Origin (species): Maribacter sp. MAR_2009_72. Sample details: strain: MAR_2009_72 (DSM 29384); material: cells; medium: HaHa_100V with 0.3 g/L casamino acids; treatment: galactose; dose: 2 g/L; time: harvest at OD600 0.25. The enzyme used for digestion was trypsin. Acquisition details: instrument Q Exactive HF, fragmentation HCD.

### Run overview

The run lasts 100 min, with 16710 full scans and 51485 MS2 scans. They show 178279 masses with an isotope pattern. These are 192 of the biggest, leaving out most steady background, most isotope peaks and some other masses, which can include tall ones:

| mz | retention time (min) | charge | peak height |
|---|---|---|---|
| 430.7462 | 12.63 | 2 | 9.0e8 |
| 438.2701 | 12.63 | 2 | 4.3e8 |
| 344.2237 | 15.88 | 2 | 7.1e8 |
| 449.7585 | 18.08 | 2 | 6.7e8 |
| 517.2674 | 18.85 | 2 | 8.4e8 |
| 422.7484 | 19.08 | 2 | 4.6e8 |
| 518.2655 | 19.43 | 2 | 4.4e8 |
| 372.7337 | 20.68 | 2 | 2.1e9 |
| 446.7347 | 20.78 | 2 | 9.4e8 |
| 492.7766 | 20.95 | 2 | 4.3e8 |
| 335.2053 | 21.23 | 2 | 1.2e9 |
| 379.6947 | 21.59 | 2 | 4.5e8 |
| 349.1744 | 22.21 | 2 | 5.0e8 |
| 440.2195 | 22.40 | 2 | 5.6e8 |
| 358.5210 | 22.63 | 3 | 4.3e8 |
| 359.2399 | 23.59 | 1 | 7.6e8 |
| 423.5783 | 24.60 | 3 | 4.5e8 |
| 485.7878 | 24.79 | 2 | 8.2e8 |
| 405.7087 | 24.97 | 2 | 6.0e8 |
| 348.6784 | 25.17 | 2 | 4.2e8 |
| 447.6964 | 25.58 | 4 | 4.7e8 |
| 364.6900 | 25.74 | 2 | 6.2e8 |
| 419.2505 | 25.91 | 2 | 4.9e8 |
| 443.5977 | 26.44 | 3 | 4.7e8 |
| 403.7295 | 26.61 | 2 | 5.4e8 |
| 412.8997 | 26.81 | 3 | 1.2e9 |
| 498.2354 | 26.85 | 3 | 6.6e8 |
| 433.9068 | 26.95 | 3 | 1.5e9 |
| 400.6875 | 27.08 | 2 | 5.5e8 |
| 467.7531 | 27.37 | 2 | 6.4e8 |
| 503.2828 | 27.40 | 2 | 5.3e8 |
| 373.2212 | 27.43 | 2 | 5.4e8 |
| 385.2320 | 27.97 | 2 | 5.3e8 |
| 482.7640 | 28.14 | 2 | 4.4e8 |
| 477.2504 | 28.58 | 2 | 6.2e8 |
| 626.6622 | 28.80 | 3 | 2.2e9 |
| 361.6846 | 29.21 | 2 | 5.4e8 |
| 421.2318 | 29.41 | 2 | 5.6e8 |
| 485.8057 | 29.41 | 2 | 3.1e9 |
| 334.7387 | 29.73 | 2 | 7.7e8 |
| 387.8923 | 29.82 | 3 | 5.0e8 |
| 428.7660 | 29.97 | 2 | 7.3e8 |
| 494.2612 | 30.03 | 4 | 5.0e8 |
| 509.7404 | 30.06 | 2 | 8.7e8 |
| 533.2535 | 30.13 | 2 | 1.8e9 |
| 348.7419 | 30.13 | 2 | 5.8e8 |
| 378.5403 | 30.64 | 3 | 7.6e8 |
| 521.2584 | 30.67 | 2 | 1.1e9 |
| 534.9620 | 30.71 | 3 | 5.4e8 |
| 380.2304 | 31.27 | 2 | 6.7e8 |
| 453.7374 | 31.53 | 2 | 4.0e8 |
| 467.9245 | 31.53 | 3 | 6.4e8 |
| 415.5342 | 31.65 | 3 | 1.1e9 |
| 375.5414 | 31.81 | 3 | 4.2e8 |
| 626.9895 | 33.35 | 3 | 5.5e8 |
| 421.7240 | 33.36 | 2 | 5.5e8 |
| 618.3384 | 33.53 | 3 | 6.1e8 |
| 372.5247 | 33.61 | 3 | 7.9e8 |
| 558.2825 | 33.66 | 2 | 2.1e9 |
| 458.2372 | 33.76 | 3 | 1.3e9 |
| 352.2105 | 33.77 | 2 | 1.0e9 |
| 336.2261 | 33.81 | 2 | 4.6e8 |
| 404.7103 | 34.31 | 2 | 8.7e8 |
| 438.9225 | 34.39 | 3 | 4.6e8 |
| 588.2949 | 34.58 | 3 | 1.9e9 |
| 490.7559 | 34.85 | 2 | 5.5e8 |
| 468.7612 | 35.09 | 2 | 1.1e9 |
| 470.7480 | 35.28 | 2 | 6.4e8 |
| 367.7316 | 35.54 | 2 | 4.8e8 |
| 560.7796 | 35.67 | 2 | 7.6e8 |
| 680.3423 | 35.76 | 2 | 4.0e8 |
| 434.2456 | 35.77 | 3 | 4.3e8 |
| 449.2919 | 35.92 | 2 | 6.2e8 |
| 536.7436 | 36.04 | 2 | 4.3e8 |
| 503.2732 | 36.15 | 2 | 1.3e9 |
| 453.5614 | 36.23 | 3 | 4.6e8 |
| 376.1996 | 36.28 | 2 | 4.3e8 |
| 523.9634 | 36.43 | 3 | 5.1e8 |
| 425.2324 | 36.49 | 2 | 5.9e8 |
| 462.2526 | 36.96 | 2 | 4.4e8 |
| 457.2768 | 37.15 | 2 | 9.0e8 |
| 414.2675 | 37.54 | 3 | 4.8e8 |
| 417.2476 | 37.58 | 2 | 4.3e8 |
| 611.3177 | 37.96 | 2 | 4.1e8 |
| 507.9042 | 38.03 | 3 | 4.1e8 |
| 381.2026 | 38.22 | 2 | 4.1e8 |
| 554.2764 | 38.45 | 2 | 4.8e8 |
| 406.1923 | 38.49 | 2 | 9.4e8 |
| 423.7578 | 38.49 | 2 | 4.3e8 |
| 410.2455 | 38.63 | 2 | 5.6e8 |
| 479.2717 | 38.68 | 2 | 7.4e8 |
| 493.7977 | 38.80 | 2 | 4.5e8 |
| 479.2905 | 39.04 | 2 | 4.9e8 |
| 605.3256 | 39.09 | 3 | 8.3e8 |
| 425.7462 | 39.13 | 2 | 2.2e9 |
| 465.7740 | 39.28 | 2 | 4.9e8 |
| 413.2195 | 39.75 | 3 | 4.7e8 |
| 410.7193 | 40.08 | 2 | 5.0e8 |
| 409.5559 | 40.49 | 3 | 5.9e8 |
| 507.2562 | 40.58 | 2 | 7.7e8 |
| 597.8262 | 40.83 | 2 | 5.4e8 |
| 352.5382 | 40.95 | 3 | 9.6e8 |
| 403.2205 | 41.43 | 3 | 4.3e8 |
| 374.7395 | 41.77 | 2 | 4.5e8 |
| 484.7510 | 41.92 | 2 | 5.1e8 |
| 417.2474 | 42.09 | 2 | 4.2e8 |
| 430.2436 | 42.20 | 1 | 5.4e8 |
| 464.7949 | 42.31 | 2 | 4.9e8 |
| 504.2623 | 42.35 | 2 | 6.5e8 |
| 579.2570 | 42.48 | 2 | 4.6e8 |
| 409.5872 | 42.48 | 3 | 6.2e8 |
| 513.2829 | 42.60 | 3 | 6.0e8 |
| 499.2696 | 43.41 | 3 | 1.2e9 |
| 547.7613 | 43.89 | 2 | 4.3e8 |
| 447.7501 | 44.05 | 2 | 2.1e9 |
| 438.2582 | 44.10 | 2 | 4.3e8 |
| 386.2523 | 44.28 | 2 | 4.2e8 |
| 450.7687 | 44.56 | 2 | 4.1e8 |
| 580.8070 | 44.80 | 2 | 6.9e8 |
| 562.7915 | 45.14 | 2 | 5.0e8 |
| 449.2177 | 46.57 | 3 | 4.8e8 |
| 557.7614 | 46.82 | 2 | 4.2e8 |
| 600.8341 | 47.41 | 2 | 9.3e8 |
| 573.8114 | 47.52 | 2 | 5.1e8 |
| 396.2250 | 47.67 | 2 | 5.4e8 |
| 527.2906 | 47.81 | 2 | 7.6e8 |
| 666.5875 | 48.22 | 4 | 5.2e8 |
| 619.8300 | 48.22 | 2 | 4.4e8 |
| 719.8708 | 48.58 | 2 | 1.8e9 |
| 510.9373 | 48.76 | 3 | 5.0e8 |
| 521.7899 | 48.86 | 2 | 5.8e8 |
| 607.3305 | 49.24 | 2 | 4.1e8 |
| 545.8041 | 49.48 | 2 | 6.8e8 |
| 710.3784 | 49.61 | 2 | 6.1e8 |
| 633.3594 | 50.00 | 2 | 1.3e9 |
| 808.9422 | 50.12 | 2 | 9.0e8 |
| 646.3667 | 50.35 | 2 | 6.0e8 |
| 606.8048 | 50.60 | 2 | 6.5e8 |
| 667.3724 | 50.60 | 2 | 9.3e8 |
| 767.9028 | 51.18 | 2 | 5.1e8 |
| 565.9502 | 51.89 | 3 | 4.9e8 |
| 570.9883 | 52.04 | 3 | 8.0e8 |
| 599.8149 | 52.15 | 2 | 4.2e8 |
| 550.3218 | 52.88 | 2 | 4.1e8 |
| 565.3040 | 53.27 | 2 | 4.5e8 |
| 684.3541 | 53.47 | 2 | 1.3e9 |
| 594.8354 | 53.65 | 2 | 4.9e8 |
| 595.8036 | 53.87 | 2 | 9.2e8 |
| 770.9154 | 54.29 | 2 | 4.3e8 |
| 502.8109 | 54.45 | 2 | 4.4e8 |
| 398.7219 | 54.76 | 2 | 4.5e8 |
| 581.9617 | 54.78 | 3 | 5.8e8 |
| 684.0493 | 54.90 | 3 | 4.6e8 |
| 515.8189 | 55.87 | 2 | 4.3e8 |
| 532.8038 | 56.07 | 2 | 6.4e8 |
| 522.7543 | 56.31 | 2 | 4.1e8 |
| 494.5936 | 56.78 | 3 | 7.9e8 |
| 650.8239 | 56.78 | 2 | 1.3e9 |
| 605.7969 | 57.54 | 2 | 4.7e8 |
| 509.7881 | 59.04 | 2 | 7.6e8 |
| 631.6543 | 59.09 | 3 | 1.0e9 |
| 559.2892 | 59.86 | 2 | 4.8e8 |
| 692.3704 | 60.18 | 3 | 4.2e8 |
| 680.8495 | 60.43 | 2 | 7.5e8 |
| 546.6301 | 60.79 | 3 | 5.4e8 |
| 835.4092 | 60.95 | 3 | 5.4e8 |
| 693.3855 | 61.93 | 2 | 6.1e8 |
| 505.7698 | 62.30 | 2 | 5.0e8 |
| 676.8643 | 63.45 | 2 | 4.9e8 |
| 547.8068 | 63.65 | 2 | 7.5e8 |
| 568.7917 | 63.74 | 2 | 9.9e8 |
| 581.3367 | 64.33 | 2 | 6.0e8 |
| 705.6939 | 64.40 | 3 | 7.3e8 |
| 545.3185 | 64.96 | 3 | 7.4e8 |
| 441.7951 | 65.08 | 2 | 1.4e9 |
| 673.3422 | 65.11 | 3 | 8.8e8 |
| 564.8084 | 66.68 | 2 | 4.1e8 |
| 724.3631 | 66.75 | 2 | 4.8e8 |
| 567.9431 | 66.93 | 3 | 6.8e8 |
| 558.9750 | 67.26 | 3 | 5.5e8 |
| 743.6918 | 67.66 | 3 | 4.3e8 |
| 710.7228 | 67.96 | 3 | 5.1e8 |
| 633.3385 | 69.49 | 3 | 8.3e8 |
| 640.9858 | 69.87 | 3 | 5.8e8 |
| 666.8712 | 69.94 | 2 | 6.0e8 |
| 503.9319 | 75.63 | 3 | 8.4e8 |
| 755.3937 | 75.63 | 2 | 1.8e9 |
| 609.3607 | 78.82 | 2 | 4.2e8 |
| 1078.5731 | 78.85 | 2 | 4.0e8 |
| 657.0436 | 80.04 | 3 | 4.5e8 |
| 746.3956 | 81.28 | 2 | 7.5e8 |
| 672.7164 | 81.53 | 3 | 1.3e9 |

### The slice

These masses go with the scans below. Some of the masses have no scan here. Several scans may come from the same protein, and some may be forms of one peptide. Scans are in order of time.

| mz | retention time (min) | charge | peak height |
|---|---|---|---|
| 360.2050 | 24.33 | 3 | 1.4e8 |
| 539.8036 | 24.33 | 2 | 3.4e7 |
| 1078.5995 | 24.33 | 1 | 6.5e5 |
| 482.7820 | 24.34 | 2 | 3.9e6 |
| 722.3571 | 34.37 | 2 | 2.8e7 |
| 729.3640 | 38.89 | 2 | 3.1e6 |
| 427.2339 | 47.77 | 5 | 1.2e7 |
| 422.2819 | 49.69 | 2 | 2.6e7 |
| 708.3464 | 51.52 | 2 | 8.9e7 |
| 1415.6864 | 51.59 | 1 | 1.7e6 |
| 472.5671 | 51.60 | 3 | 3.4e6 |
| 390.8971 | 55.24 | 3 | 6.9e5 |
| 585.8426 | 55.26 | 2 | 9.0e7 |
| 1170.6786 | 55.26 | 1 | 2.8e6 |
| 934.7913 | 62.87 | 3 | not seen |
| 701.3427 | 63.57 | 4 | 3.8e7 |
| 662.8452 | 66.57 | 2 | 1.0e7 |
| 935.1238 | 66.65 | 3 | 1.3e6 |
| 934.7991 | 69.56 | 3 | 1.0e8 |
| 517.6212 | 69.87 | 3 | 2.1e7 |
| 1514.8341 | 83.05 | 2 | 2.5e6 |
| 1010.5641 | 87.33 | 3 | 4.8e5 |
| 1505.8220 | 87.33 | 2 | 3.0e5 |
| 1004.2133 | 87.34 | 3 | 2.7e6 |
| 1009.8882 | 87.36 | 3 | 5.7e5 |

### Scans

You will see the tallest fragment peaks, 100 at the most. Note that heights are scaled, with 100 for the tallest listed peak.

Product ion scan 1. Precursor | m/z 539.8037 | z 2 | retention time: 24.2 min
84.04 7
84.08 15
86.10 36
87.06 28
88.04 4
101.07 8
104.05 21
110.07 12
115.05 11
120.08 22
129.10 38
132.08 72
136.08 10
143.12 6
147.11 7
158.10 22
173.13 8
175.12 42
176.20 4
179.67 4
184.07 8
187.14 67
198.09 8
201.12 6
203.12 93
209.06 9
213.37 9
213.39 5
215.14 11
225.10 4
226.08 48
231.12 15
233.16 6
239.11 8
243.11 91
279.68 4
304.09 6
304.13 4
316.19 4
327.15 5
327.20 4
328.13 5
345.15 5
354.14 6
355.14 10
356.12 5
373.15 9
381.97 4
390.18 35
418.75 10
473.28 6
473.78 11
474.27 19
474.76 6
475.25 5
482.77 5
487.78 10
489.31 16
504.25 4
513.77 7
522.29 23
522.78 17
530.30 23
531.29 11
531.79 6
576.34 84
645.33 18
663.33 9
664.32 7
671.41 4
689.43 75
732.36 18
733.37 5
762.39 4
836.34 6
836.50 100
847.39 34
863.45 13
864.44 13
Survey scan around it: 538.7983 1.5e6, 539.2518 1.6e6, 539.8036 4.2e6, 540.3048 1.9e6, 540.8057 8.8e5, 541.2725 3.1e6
Peak identities:
mz,ion
84.04,immonium Q-17
84.08,immonium K-17
86.10,immonium L/I
87.06,a(1)
101.07,immonium Q
120.08,immonium F
173.13,int. LS-28
175.12,y(1)
201.12,int. LS
225.10,b(2)-18
226.08,b(2)-17
243.11,b(2)
373.15,b(3)-17
390.18,b(3)
418.75,y(7)(2+)
473.78,y(8)-18(2+)
489.31,y(4)
531.29,prec-17(2+)
576.34,y(5)
689.43,y(6)
836.50,y(7)
Best hit: NQFLSSVKR
Reliability: 0.99

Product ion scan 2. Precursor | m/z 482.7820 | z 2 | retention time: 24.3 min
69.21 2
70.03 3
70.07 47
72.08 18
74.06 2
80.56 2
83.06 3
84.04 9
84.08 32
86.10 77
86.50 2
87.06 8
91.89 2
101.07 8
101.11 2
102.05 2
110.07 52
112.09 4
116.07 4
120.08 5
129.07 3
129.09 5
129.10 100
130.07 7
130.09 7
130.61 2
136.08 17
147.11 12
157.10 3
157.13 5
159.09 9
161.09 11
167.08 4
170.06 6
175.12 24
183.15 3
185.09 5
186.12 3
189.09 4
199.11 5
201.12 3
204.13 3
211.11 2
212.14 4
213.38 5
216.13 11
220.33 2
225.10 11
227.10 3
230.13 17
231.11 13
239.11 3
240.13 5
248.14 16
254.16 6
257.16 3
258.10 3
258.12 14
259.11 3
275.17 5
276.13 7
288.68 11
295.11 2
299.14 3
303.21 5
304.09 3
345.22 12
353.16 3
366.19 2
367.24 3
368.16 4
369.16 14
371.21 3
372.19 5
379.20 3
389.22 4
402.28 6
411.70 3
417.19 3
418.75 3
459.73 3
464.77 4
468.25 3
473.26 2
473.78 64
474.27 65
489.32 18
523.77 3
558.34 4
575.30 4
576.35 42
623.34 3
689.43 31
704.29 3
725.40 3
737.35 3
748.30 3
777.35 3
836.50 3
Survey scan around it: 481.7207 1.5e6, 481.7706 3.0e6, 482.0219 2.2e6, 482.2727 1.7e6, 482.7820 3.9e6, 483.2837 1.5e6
Compared with scan 1, this peptide measures about 114.04 Da lighter. The two peak together, so the shorter may have broken off the longer in the ion source. The peaks in common include that scan's y(1), y(4), y(5), y(6), y(7) and y(7)(2+). Moved by the same mass: that scan's b(3) to 276.13 (b(2) here).
Peak identities:
mz,ion
72.08,immonium V
84.04,immonium Q-17
84.08,immonium K-17
86.10,immonium L/I
101.07,a(1)
101.11,immonium K
112.09,immonium R-17
120.08,immonium F
175.12,y(1)
201.12,int. LS
248.14,a(2)
258.12,b(2)-18
259.11,b(2)-17
276.13,b(2)
288.68,y(5)(2+)
303.21,y(2)
345.22,y(6)(2+)
371.21,b(3)-18
372.19,b(3)-17
402.28,y(3)
418.75,y(7)(2+)
473.78,prec-18(2+)
474.27,prec-17(2+)
489.32,y(4)
558.34,y(5)-18
576.35,y(5)
689.43,y(6)
836.50,y(7)
Best hit: QFLSSVKR
Reliability: 0.99

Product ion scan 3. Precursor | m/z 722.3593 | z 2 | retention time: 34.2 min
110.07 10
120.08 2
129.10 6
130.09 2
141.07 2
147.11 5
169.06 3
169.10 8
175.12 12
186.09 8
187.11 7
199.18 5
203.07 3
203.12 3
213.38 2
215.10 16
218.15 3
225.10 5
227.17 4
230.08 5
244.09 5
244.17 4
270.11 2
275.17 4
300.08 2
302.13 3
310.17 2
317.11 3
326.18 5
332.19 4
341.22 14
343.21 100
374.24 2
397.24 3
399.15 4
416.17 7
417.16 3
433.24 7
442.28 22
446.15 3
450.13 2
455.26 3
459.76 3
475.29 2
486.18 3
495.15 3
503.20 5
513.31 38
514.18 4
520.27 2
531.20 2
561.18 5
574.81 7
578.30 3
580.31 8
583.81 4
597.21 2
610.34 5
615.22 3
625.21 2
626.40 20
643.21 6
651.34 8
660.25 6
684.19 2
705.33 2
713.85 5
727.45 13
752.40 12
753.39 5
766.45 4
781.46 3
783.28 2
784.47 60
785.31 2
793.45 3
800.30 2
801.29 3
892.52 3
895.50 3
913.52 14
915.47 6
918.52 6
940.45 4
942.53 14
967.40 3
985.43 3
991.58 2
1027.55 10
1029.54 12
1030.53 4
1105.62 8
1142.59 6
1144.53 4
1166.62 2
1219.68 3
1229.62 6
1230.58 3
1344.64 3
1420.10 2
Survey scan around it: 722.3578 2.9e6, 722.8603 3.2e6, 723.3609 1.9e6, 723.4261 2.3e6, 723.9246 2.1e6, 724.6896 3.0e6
Peak identities:
mz,ion
169.10,int. PA
175.12,y(1)
187.11,a(2)
203.07,int. DS
215.10,b(2)
230.08,int. DN
244.09,int. NE
302.13,b(3)
317.11,int. SDN
326.18,y(3)-17
343.21,y(3)
399.15,b(4)-18
417.16,b(4)
442.28,y(4)
446.15,int. SDNE
513.31,y(5)
514.18,b(5)-17
531.20,b(5)
626.40,y(6)
660.25,b(6)
727.45,y(7)
766.45,y(8)-18
784.47,y(8)
800.30,b(8)-18
801.29,b(8)-17
895.50,y(9)-18
913.52,y(9)
1027.55,y(10)
1142.59,y(11)
1229.62,y(12)
1344.64,y(13)
Best hit: VDSDNEGTIAVPAR
Reliability: 0.99

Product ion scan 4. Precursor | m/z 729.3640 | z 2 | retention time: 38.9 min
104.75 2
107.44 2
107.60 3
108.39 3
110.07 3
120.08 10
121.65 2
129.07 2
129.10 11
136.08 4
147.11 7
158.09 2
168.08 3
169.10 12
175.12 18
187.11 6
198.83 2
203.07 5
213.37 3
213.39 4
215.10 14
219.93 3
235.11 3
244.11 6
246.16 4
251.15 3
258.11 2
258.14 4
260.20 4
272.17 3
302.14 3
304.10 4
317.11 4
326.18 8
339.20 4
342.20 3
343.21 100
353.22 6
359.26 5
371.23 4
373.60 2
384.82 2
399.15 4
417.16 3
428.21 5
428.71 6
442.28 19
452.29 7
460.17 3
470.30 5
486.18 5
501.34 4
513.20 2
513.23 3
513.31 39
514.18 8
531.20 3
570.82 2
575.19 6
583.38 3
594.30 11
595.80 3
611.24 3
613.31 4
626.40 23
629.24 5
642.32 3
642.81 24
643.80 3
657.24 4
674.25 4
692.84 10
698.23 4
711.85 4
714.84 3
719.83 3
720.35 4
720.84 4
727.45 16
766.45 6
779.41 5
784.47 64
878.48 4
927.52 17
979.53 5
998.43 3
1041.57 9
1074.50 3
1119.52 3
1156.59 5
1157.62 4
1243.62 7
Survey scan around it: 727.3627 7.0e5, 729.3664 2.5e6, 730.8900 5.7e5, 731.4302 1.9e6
Against scan 3, the neutral mass is about 14.01 Da heavier. The peaks in common include scan 3's b(5), y(1), y(3), y(4), y(5), y(6), y(7) and y(8). Shifted by that mass: that scan's y(9) to 927.52, y(10) to 1041.57, y(11) to 1156.59, y(12) to 1243.62.
Peak identities:
mz,ion
158.09,y(1)-17
169.10,int. PA
175.12,y(1)
187.11,a(2)
203.07,int. DS
215.10,b(2)
246.16,y(2)
258.11,int. NE(+14.02)
302.14,b(3)
317.11,int. SDN
326.18,y(3)-17
339.20,int. AVPA
343.21,y(3)
399.15,b(4)-18
417.16,b(4)
442.28,y(4)
460.17,int. SDNE(+14.02)
513.20,b(5)-18
513.31,y(5)
514.18,b(5)-17
531.20,b(5)
613.31,y(12)-18(2+)
626.40,y(6)
657.24,b(6)-17
727.45,y(7)
766.45,y(8)-18
784.47,y(8)
927.52,y(9)
1041.57,y(10)
1156.59,y(11)
1243.62,y(12)
Best hit: VDSDNE(+14.02)GTIAVPAR
Reliability: 0.90

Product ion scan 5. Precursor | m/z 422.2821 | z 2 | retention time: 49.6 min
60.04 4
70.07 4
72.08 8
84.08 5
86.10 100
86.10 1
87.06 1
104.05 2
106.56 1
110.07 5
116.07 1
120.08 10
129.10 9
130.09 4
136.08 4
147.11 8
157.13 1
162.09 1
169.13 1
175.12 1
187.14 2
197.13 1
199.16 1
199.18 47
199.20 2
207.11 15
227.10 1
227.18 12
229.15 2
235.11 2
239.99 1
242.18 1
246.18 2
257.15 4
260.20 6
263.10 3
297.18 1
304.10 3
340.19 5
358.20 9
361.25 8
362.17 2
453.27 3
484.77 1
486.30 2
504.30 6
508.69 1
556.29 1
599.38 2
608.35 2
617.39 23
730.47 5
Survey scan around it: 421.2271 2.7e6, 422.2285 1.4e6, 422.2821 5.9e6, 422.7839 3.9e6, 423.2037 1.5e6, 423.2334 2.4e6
Peak identities:
mz,ion
84.08,immonium K-17
86.10,immonium L/I
129.10,y(1)-18
130.09,y(1)-17
147.11,y(1)
199.18,a(2)
227.18,b(2)
229.15,int. LE(+14.02)-28
257.15,int. LE(+14.02)
260.20,y(2)
340.19,int. LE(+14.02)T-18
358.20,int. LE(+14.02)T
361.25,y(3)
486.30,y(4)-18
504.30,y(4)
617.39,y(5)
730.47,y(6)
Best hit: LLLE(+14.02)TLK
Reliability: 0.90

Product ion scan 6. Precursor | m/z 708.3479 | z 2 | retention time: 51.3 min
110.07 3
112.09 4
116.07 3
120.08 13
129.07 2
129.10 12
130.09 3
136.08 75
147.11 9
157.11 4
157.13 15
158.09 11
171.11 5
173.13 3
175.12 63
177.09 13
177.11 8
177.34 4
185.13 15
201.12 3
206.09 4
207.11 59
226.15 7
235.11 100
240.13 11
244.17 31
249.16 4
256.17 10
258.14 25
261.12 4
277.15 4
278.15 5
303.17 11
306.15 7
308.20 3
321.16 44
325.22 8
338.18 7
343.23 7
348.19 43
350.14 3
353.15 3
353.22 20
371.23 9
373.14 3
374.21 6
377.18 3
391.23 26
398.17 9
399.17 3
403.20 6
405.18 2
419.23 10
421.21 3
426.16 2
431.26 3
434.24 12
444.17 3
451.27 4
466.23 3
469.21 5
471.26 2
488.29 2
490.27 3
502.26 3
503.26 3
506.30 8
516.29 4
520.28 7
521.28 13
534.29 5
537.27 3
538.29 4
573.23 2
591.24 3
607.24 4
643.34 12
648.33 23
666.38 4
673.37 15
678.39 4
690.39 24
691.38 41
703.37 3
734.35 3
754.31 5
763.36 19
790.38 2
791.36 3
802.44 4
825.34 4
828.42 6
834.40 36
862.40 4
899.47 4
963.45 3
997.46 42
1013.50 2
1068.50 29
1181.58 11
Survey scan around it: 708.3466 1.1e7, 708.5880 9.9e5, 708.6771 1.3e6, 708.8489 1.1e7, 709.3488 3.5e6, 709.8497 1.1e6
Peak identities:
mz,ion
120.08,immonium F
129.07,int. GA
129.10,y(1)-18
130.09,y(1)-17
136.08,immonium Y
147.11,y(1)
157.13,int. AL-28
185.13,int. AL
207.11,a(2)
226.15,y(2)-18
235.11,b(2)
244.17,y(2)
256.17,int. ALA
306.15,int. AYA
348.19,b(3)
350.14,int. YAD
373.14,int. DGAE
374.21,y(3)-17
391.23,y(3)
405.18,int. GAEF
419.23,b(4)
502.26,y(4)-18
520.28,y(4)
648.33,y(6)
763.36,y(7)
834.40,y(8)
997.46,y(9)
1068.50,y(10)
1181.58,y(11)
Best hit: YALAYADGAEFPK
Reliability: 0.99

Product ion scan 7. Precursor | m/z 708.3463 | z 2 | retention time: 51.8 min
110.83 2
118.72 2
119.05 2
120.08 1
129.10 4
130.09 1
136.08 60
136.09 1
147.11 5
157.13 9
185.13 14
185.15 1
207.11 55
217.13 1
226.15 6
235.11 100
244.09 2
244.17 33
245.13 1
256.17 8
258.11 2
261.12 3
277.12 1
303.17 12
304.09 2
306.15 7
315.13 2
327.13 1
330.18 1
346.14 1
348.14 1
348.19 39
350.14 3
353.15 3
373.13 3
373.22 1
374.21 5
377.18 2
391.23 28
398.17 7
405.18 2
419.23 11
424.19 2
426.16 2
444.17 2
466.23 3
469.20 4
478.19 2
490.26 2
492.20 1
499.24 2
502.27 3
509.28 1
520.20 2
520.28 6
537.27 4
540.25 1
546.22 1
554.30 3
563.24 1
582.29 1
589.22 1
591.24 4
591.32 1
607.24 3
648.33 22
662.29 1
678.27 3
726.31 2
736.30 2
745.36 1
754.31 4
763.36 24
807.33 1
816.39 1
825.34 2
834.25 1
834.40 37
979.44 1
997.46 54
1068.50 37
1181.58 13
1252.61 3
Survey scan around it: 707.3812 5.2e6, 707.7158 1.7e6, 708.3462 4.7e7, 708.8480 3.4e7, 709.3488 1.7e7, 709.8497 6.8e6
Same precursor as scan 6. Recurring here: scan 6's y(3), y(4), y(6), y(7), y(8), y(9), y(10) and y(11).
Peak identities:
mz,ion
120.08,immonium F
129.10,y(1)-18
130.09,y(1)-17
136.08,immonium Y
147.11,y(1)
157.13,int. AL-28
185.13,int. AL
207.11,a(2)
217.13,int. FP-28
226.15,y(2)-18
235.11,b(2)
244.09,int. ADG
244.17,y(2)
245.13,int. FP
256.17,int. ALA
258.11,int. GAE
277.12,int. EF
306.15,int. AYA
315.13,int. ADGA
330.18,b(3)-18
348.19,b(3)
350.14,int. YAD
373.13,int. DGAE
373.22,y(3)-18
374.21,y(3)-17
391.23,y(3)
405.18,int. GAEF
419.23,b(4)
499.24,y(9)(2+)
502.27,y(4)-18
520.28,y(4)
554.30,a(5)
582.29,b(5)
648.33,y(6)
745.36,y(7)-18
763.36,y(7)
816.39,y(8)-18
834.40,y(8)
997.46,y(9)
1068.50,y(10)
1181.58,y(11)
1252.61,y(12)
Best hit: YALAYADGAEFPK
Reliability: 0.99

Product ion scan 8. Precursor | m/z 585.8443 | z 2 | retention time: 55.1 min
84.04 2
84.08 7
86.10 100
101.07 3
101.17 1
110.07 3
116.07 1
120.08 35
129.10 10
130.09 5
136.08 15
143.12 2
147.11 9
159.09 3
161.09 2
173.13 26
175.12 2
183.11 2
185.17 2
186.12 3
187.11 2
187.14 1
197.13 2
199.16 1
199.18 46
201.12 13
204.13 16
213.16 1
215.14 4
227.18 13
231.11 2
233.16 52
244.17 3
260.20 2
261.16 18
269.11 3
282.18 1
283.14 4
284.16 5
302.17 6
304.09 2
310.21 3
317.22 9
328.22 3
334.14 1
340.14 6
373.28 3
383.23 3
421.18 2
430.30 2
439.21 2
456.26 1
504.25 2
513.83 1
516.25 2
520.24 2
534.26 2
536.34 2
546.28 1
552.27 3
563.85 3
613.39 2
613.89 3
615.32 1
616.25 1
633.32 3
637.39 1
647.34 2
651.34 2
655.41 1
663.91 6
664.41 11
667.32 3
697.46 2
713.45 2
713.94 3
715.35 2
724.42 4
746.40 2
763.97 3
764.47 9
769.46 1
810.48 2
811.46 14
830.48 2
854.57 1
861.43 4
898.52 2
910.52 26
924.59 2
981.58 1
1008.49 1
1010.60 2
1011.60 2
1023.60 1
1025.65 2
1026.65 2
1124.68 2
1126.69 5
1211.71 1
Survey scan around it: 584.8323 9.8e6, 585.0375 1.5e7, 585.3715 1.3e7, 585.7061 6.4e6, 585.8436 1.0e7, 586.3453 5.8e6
Peak identities:
mz,ion
84.08,immonium K-17
86.10,immonium L/I
120.08,immonium F
129.10,y(1)-18
130.09,y(1)-17
136.08,immonium Y
147.11,y(1)
185.17,int. IV-28
187.11,int. VS
213.16,int. IV
233.16,a(2)
260.20,y(2)
261.16,b(2)
373.28,y(3)
536.34,y(4)
637.39,y(5)
724.42,y(6)
811.46,y(7)
910.52,y(8)
1023.60,y(9)
Best hit: FIVSSTYLLK
Reliability: 0.99
Likely interfering peptide: LITVTVTTARPGIIIGK [z=3] - y(2) 204.13, b(2) 227.18, y(3) 317.22, b(3) 328.22, y(4) 430.30, y(7) 697.46, y(10) 1025.65, y(11) 1126.69

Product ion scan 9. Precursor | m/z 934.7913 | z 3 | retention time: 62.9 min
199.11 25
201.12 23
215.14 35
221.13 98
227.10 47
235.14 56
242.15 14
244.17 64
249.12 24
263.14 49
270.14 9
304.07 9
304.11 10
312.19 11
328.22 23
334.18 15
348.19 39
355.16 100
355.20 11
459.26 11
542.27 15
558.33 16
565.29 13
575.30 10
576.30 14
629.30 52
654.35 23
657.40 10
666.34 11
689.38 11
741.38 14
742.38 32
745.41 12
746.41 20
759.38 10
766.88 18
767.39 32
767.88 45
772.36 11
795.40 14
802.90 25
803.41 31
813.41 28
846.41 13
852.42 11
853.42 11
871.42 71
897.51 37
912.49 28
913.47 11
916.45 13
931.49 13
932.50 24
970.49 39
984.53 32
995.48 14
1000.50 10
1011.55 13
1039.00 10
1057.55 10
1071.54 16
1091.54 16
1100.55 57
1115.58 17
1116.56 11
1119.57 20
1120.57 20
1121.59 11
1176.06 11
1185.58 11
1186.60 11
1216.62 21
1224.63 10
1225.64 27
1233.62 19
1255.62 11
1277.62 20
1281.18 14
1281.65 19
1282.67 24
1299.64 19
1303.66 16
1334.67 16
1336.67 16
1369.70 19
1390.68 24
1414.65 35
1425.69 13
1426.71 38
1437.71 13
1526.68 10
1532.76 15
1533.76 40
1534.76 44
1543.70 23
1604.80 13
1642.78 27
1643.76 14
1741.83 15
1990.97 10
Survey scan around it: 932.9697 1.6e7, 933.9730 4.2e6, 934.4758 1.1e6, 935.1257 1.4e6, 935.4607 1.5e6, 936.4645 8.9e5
Peak identities:
mz,ion
221.13,a(2)
249.12,b(2)
312.19,int. PLT
348.19,int. TFV
355.16,int. PEQ
459.26,int. PLTF
542.27,y(5)
558.33,int. PLTFV
629.30,y(6)
666.34,int. PEQPLT
742.38,y(7)
772.36,y(14)(2+)
795.40,b(7)-18
813.41,b(7)
853.42,y(8)-18
871.42,y(8)
970.49,y(9)
995.48,y(18)(2+)
1071.54,y(10)
1091.54,y(20)-18(2+)
1100.55,y(20)(2+)
1185.58,y(11)
1277.62,y(23)(2+)
1299.64,y(12)
1414.65,y(13)
1526.68,y(14)-17
1543.70,y(14)
1642.78,y(15)
1741.83,y(16)
Best hit: TFPEQPLTFVVEDNNTVEISSNHGK
Reliability: 0.99

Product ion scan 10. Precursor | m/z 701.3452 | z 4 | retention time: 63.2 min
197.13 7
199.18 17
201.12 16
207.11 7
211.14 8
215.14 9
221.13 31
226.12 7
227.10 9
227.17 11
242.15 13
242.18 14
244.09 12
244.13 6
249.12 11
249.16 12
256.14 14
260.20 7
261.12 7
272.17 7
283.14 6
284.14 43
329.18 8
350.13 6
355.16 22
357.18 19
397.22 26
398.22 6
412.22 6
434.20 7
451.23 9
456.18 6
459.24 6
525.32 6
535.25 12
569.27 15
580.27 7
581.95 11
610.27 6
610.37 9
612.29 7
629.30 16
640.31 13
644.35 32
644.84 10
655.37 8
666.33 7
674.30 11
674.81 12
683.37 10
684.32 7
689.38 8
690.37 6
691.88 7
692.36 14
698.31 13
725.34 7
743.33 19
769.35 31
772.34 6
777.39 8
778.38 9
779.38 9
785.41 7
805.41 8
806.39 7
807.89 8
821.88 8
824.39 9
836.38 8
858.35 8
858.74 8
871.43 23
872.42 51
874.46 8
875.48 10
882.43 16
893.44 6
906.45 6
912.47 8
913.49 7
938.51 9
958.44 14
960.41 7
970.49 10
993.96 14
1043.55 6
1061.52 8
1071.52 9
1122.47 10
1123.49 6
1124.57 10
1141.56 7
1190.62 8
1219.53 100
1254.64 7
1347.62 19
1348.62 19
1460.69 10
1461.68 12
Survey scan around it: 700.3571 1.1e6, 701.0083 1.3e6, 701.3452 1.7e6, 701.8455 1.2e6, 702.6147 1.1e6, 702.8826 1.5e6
Same neutral mass as scan 9, in a different charge state and at about the same time. Recurring here: scan 9's b(2), y(6), y(8), y(9), y(10) and y(14)(2+).
Peak identities:
mz,ion
221.13,a(2)
249.12,b(2)
629.30,y(6)
725.34,y(7)-17
772.34,y(14)(2+)
821.88,y(15)(2+)
871.43,y(8)
970.49,y(9)
1061.52,b(9)
1071.52,y(10)
Best hit: TFPEQPLTFVVEDNNTVEISSNHGK
Reliability: 0.90
Likely interfering peptide: LAGDPWLKPYTDYEFER [z=3] - b(3) 242.15, b(4) 357.18, y(3) 451.23, y(4) 580.27, b(6) 640.31, y(5) 743.33, y(6) 858.35, y(8) 1122.47, y(10) 1347.62

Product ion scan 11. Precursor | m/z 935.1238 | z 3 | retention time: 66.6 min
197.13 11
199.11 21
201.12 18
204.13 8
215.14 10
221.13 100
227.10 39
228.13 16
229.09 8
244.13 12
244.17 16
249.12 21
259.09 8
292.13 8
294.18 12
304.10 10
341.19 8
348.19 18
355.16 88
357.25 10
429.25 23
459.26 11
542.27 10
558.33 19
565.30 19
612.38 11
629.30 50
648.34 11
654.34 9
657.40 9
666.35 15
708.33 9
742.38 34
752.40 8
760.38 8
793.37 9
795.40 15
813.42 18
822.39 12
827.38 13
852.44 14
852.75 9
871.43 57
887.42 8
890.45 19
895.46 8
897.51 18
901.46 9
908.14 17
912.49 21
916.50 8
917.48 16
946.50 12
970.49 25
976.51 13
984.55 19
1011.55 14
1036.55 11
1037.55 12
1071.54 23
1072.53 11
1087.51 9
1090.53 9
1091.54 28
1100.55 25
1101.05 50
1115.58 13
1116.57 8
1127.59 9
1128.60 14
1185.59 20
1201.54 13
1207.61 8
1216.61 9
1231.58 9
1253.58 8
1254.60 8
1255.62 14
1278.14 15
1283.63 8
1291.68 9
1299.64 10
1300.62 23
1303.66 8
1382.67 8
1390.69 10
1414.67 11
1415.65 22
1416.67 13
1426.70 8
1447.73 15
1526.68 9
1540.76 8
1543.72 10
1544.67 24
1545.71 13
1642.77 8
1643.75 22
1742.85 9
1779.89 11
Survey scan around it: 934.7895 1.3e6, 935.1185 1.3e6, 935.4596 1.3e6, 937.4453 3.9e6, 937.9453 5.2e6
Against scan 9, the neutral mass is about 1.00 Da heavier. Shared peaks include scan 9's b(7), y(5), y(6), y(7), y(8), y(9), y(10) and y(11). Moved by the same mass: that scan's y(12) to 1300.62, y(13) to 1415.65, y(14) to 1544.67, y(15) to 1643.75, y(16) to 1742.85.
Peak identities:
mz,ion
204.13,y(2)
221.13,a(2)
249.12,b(2)
341.19,y(3)
348.19,int. TFV
355.16,int. PEQ
459.26,int. PLTF
542.27,y(5)
558.33,int. PLTFV
565.30,int. PEQPL
629.30,y(6)
666.35,int. PEQPLT
708.33,y(13)(2+)
742.38,y(7)
795.40,b(7)-18
813.42,b(7)
822.39,y(15)(2+)
871.43,y(8)
970.49,y(9)
1071.54,y(10)
1101.05,y(20)(2+)
1185.59,y(11)
1278.14,y(23)(2+)
1300.62,y(12)
1415.65,y(13)
1526.68,y(14)-18
1544.67,y(14)
1643.75,y(15)
1742.85,y(16)
Best hit: TFPEQPLTFVVEDN(+0.98)NTVEISSNHGK
Reliability: 0.90
Other candidates: TFPEQPLTFVVEDNN(+0.98)TVEISSNHGK (prob. 0.05)
The site of the modification is ambiguous.

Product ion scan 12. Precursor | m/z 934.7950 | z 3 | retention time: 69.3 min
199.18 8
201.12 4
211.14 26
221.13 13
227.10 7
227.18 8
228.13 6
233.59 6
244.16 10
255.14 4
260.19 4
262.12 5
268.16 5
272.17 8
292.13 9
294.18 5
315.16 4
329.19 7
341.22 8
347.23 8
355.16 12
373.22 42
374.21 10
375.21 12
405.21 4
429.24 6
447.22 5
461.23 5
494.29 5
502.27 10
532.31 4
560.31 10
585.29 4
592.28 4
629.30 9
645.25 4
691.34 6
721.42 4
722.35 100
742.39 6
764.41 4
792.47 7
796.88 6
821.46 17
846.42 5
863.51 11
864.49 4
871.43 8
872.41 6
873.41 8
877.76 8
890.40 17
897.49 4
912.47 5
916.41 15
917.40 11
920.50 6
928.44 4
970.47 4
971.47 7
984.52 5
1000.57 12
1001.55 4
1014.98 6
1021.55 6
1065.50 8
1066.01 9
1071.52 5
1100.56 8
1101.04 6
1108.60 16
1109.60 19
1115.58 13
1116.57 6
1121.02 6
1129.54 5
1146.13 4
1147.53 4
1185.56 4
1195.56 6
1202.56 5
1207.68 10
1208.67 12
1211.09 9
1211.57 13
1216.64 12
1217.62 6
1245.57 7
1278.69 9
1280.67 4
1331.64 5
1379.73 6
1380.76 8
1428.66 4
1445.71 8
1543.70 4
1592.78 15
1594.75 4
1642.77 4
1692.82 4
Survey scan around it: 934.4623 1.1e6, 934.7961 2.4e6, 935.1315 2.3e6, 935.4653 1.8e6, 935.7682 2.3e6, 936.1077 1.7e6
Peak identities:
mz,ion
260.19,y(2)
268.16,b(3)
347.23,y(3)
494.29,y(4)
721.42,y(6)
792.47,y(7)
796.88,y(14)(2+)
846.42,y(15)(2+)
863.51,y(8)
877.76,y(23)(3+)
928.44,prec-18(3+)
971.47,y(17)(2+)
1000.57,y(9)
1014.98,y(18)(2+)
1065.50,y(19)(2+)
1115.58,y(10)
1121.02,y(20)-17(2+)
1129.54,y(20)(2+)
1202.56,y(21)-17(2+)
1211.09,y(21)(2+)
1216.64,y(11)
1331.64,y(12)
1428.66,y(13)-17
1445.71,y(13)
1592.78,y(14)
Best hit: AVPIYQTSSYVFNDTDHAANLFSLK at M+1
Reliability: 0.90

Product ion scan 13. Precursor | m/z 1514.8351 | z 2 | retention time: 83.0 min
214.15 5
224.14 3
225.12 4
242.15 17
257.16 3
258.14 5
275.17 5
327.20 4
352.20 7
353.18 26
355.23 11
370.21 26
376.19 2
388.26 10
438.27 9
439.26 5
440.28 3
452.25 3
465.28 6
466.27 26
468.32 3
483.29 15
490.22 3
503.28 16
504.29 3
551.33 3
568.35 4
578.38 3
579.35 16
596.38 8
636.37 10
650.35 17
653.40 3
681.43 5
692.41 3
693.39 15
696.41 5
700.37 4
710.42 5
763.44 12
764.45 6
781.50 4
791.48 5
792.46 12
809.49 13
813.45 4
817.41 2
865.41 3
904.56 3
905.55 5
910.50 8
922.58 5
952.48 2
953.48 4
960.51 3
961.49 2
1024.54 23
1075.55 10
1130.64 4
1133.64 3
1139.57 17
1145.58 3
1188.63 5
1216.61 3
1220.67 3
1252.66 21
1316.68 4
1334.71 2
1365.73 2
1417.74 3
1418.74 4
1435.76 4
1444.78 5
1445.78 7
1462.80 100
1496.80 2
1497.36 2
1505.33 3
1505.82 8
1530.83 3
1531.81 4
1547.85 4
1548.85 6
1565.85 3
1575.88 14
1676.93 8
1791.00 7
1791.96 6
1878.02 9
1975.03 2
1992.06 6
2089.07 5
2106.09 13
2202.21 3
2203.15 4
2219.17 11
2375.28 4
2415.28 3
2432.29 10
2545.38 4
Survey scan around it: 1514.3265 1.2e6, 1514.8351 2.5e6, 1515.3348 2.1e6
Peak identities:
mz,ion
214.15,a(2)
224.14,b(2)-18
225.12,b(2)-17
242.15,b(2)
257.16,y(2)-18
258.14,y(2)-17
275.17,y(2)
327.20,int. VIN
352.20,b(3)-18
353.18,b(3)-17
355.23,int. LQI
370.21,b(3)
376.19,int. LFD
388.26,y(3)
439.26,int. PILD
465.28,b(4)-18
466.27,b(4)-17
468.32,int. LQIL
483.29,b(4)
503.28,y(4)
579.35,b(5)-17
596.38,b(5)
636.37,b(6)-17
650.35,y(5)
653.40,b(6)
692.41,b(7)-18
693.39,b(7)-17
700.37,int. PILDNF
710.42,b(7)
763.44,y(6)
781.50,a(8)
791.48,b(8)-18
792.46,b(8)-17
809.49,b(8)
904.56,b(9)-18
905.55,b(9)-17
910.50,y(7)
922.58,b(9)
1024.54,y(8)
1133.64,b(11)-17
1139.57,y(9)
1220.67,b(12)-17
1252.66,y(10)
1334.71,b(13)-17
1365.73,y(11)
1435.76,b(14)-17
1444.78,y(12)-18
1445.78,y(12)-17
1462.80,y(12)
1505.33,prec-18(2+)
1505.82,prec-17(2+)
1547.85,b(15)-18
1548.85,b(15)-17
1565.85,b(15)
1575.88,y(13)
1676.93,y(14)
1878.02,y(16)
1975.03,y(17)-17
1992.06,y(17)
2089.07,y(18)-17
2106.09,y(18)
2219.17,y(19)
2375.28,y(21)
2432.29,y(22)
2545.38,y(23)
Best hit: QLQILGGVINNSNTLPILDNFLFDLQK at M+1
Reliability: 0.99

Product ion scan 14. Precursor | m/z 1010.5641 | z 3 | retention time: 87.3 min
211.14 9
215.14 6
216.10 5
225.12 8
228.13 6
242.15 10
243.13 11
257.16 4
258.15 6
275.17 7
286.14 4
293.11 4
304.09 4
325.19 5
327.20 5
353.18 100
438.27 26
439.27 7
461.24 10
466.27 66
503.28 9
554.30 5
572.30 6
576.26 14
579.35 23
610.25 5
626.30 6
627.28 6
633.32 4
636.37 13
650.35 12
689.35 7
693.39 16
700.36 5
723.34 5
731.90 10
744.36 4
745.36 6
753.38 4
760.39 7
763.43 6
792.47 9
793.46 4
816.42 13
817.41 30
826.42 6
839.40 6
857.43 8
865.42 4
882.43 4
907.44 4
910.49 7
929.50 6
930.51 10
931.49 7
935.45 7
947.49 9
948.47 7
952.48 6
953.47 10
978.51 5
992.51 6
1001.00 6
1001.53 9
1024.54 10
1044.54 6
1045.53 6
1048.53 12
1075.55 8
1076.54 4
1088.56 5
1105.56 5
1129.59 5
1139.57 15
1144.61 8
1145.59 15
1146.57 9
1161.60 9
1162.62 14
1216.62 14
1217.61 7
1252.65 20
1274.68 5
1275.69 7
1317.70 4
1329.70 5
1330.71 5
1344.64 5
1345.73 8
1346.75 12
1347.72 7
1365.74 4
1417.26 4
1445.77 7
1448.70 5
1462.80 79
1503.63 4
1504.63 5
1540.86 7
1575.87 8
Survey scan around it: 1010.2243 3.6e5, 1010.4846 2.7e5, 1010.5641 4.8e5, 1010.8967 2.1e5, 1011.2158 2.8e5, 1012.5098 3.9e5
Peak identities:
mz,ion
211.14,int. LP
215.14,int. TL
216.10,int. NT
225.12,b(2)-17
228.13,int. IN
242.15,b(2)
257.16,y(2)-18
258.15,y(2)-17
275.17,y(2)
327.20,int. VIN
353.18,b(3)-17
466.27,b(4)-17
503.28,y(4)
579.35,b(5)-17
633.32,y(5)-17
636.37,b(6)-17
650.35,y(5)
693.39,b(7)-17
700.36,int. PILDNF
731.90,y(12)(2+)
763.43,y(6)
792.47,b(8)-17
910.49,y(7)
929.50,y(25)(3+)
930.51,y(16)-18(2+)
1024.54,y(8)
1044.54,y(18)-18(2+)
1139.57,y(9)
1216.62,y(22)(2+)
1252.65,y(10)
1347.72,y(11)-18
1365.74,y(11)
1445.77,y(12)-17
1462.80,y(12)
1575.87,y(13)
Best hit: QLQILGGVINNSNTLPILDNFLFDLQK at M+2
Reliability: 0.65
Other candidates: Q(+0.98)LQILGGVINNSNTLPILDNFLFDLQK at M+1 (prob. 0.30)
A deamidated peptide is hard to tell from a heavier isotope of the unmodified one.

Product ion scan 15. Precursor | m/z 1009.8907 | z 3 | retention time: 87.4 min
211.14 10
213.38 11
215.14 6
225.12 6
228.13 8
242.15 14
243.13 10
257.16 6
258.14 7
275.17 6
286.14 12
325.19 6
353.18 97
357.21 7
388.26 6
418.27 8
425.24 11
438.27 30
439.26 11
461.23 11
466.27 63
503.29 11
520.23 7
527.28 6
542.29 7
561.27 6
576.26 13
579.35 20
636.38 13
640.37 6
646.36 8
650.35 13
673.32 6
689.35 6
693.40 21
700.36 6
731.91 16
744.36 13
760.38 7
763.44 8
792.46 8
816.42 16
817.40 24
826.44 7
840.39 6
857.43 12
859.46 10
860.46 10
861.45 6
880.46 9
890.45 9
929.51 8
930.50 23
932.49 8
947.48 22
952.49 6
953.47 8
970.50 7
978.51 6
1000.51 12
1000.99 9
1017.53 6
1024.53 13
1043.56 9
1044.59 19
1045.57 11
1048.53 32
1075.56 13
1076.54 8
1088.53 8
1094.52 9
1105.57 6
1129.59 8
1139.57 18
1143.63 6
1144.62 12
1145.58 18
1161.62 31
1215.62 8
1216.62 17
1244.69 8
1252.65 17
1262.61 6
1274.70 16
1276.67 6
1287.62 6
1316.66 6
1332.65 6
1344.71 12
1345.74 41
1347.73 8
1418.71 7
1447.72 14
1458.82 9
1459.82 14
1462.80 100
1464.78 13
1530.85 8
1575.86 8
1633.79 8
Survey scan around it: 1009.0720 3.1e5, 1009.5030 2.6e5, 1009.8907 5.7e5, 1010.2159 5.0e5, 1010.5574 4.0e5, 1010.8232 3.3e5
Peak identities:
mz,ion
225.12,b(2)-17
228.13,int. LGG
242.15,b(2)
257.16,y(2)-18
258.14,y(2)-17
275.17,y(2)
353.18,b(3)-17
388.26,y(3)
439.26,int. PILD
466.27,b(4)-17
503.29,y(4)
579.35,b(5)-17
636.38,b(6)-17
650.35,y(5)
693.40,b(7)-17
700.36,int. PILDNF
731.91,y(12)(2+)
763.44,y(6)
792.46,b(8)-17
929.51,y(25)(3+)
930.50,y(16)-18(2+)
1024.53,y(8)
1139.57,y(9)
1216.62,y(22)(2+)
1252.65,y(10)
1347.73,y(11)-18
1462.80,y(12)
1575.86,y(13)
Best hit: QLQILGGVINNSNTLPILDNFLFDLQK
Reliability: 0.90

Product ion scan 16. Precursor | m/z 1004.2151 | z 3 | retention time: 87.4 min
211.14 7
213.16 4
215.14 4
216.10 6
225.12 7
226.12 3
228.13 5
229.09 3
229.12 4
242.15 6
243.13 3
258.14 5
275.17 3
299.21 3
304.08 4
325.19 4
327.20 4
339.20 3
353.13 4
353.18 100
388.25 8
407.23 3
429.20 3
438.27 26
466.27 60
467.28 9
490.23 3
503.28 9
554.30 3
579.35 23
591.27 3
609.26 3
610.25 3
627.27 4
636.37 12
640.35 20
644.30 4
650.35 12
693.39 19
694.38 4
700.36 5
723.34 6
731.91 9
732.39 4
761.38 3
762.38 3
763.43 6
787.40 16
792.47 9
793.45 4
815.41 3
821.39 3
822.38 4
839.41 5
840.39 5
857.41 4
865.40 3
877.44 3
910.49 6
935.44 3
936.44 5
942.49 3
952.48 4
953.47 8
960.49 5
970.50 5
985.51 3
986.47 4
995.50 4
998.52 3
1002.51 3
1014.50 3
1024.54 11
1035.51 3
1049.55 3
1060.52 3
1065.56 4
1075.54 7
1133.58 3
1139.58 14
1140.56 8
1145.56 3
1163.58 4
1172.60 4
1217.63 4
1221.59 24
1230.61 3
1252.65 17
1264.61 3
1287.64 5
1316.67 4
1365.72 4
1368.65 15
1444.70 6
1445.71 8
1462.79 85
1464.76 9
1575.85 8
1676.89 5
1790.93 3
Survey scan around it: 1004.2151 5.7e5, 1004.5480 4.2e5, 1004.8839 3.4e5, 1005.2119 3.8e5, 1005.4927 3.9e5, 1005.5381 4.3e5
Compared with scan 15, this peptide measures about 17.03 Da lighter. Shared peaks include scan 15's y(5), y(6), y(8), y(9), y(10), y(12), y(12)(2+) and y(13). Moved by the same mass: that scan's b(2) to 225.12.
Peak identities:
mz,ion
211.14,int. LP
213.16,int. VI
215.14,int. TL
216.10,int. NT
225.12,b(2)
228.13,int. IN
229.09,int. NN
229.12,int. LD
242.15,int. LQ
258.14,y(2)-17
275.17,y(2)
325.19,a(3)
327.20,int. VIN
353.18,b(3)
388.25,y(3)
438.27,a(4)
466.27,b(4)
490.23,int. LDNF
503.28,y(4)
579.35,b(5)
636.37,b(6)
650.35,y(5)
693.39,b(7)
731.91,y(12)(2+)
763.43,y(6)
792.47,b(8)
910.49,y(7)
998.52,prec-17(3+)
1024.54,y(8)
1139.58,y(9)
1252.65,y(10)
1365.72,y(11)
1462.79,y(12)
1575.85,y(13)
1676.89,y(14)
1790.93,y(15)
Best hit: (-17.03)-QLQILGGVINNSNTLPILDNFLFDLQK
Reliability: 0.99

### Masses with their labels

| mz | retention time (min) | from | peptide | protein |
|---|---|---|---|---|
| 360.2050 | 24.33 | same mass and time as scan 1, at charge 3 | NQFLSSVKR | a variant or close relative of Beta sliding clamp (A0ABY0UI14) |
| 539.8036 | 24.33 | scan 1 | NQFLSSVKR | a variant or close relative of Beta sliding clamp (A0ABY0UI14) |
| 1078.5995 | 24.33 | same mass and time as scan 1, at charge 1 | NQFLSSVKR | a variant or close relative of Beta sliding clamp (A0ABY0UI14) |
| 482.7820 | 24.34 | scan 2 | QFLSSVKR | a variant or close relative of Beta sliding clamp (A0ABY0UI14) |
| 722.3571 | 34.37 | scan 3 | VDSDNEGTIAVPAR | Beta sliding clamp (A0ABY0UI14) |
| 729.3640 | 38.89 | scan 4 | VDSDNE(+14.02)GTIAVPAR | Beta sliding clamp (A0ABY0UI14) |
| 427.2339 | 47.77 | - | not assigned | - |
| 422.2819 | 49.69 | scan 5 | LLLE(+14.02)TLK | Beta sliding clamp (A0ABY0UI14) |
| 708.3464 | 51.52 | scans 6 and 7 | YALAYADGAEFPK | Beta sliding clamp (A0ABY0UI14) |
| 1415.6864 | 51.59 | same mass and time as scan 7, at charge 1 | YALAYADGAEFPK | Beta sliding clamp (A0ABY0UI14) |
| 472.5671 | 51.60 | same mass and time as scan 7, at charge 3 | YALAYADGAEFPK | Beta sliding clamp (A0ABY0UI14) |
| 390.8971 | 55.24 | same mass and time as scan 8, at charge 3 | FIVSSTYLLK | Beta sliding clamp (A0ABY0UI14) |
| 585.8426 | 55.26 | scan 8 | FIVSSTYLLK | Beta sliding clamp (A0ABY0UI14) |
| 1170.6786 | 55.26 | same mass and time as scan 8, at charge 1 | FIVSSTYLLK | Beta sliding clamp (A0ABY0UI14) |
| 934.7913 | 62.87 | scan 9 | TFPEQPLTFVVEDNNTVEISSNHGK | Beta sliding clamp (A0ABY0UI14) |
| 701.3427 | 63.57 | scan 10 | TFPEQPLTFVVEDNNTVEISSNHGK | Beta sliding clamp (A0ABY0UI14) |
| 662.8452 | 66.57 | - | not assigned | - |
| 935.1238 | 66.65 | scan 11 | TFPEQPLTFVVEDN(+0.98)NTVEISSNHGK (site uncertain) | Beta sliding clamp (A0ABY0UI14) |
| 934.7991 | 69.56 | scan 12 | AVPIYQTSSYVFNDTDHAANLFSLK at M+1 | O-acetylhomoserine sulfhydrylase (A0A1H4JKG6) |
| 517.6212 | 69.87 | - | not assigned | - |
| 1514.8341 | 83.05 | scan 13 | QLQILGGVINNSNTLPILDNFLFDLQK at M+1 | Beta sliding clamp (A0ABY0UI14) |
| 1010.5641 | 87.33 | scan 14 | QLQILGGVINNSNTLPILDNFLFDLQK at M+2 (uncertain) | Beta sliding clamp (A0ABY0UI14) |
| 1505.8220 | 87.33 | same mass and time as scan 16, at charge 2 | (-17.03)-QLQILGGVINNSNTLPILDNFLFDLQK | Beta sliding clamp (A0ABY0UI14) |
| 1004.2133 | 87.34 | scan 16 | (-17.03)-QLQILGGVINNSNTLPILDNFLFDLQK | Beta sliding clamp (A0ABY0UI14) |
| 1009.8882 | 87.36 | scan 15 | QLQILGGVINNSNTLPILDNFLFDLQK | Beta sliding clamp (A0ABY0UI14) |

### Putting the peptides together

- Scans 1, 2, 3, 4, 5, 6, 7, 8, 9, 10, 11, 13, 14, 15 and 16: 8 peptides of Beta sliding clamp (SAMN05192545_1914, A0ABY0UI14, Maribacter dokdonensis) or of its close relatives.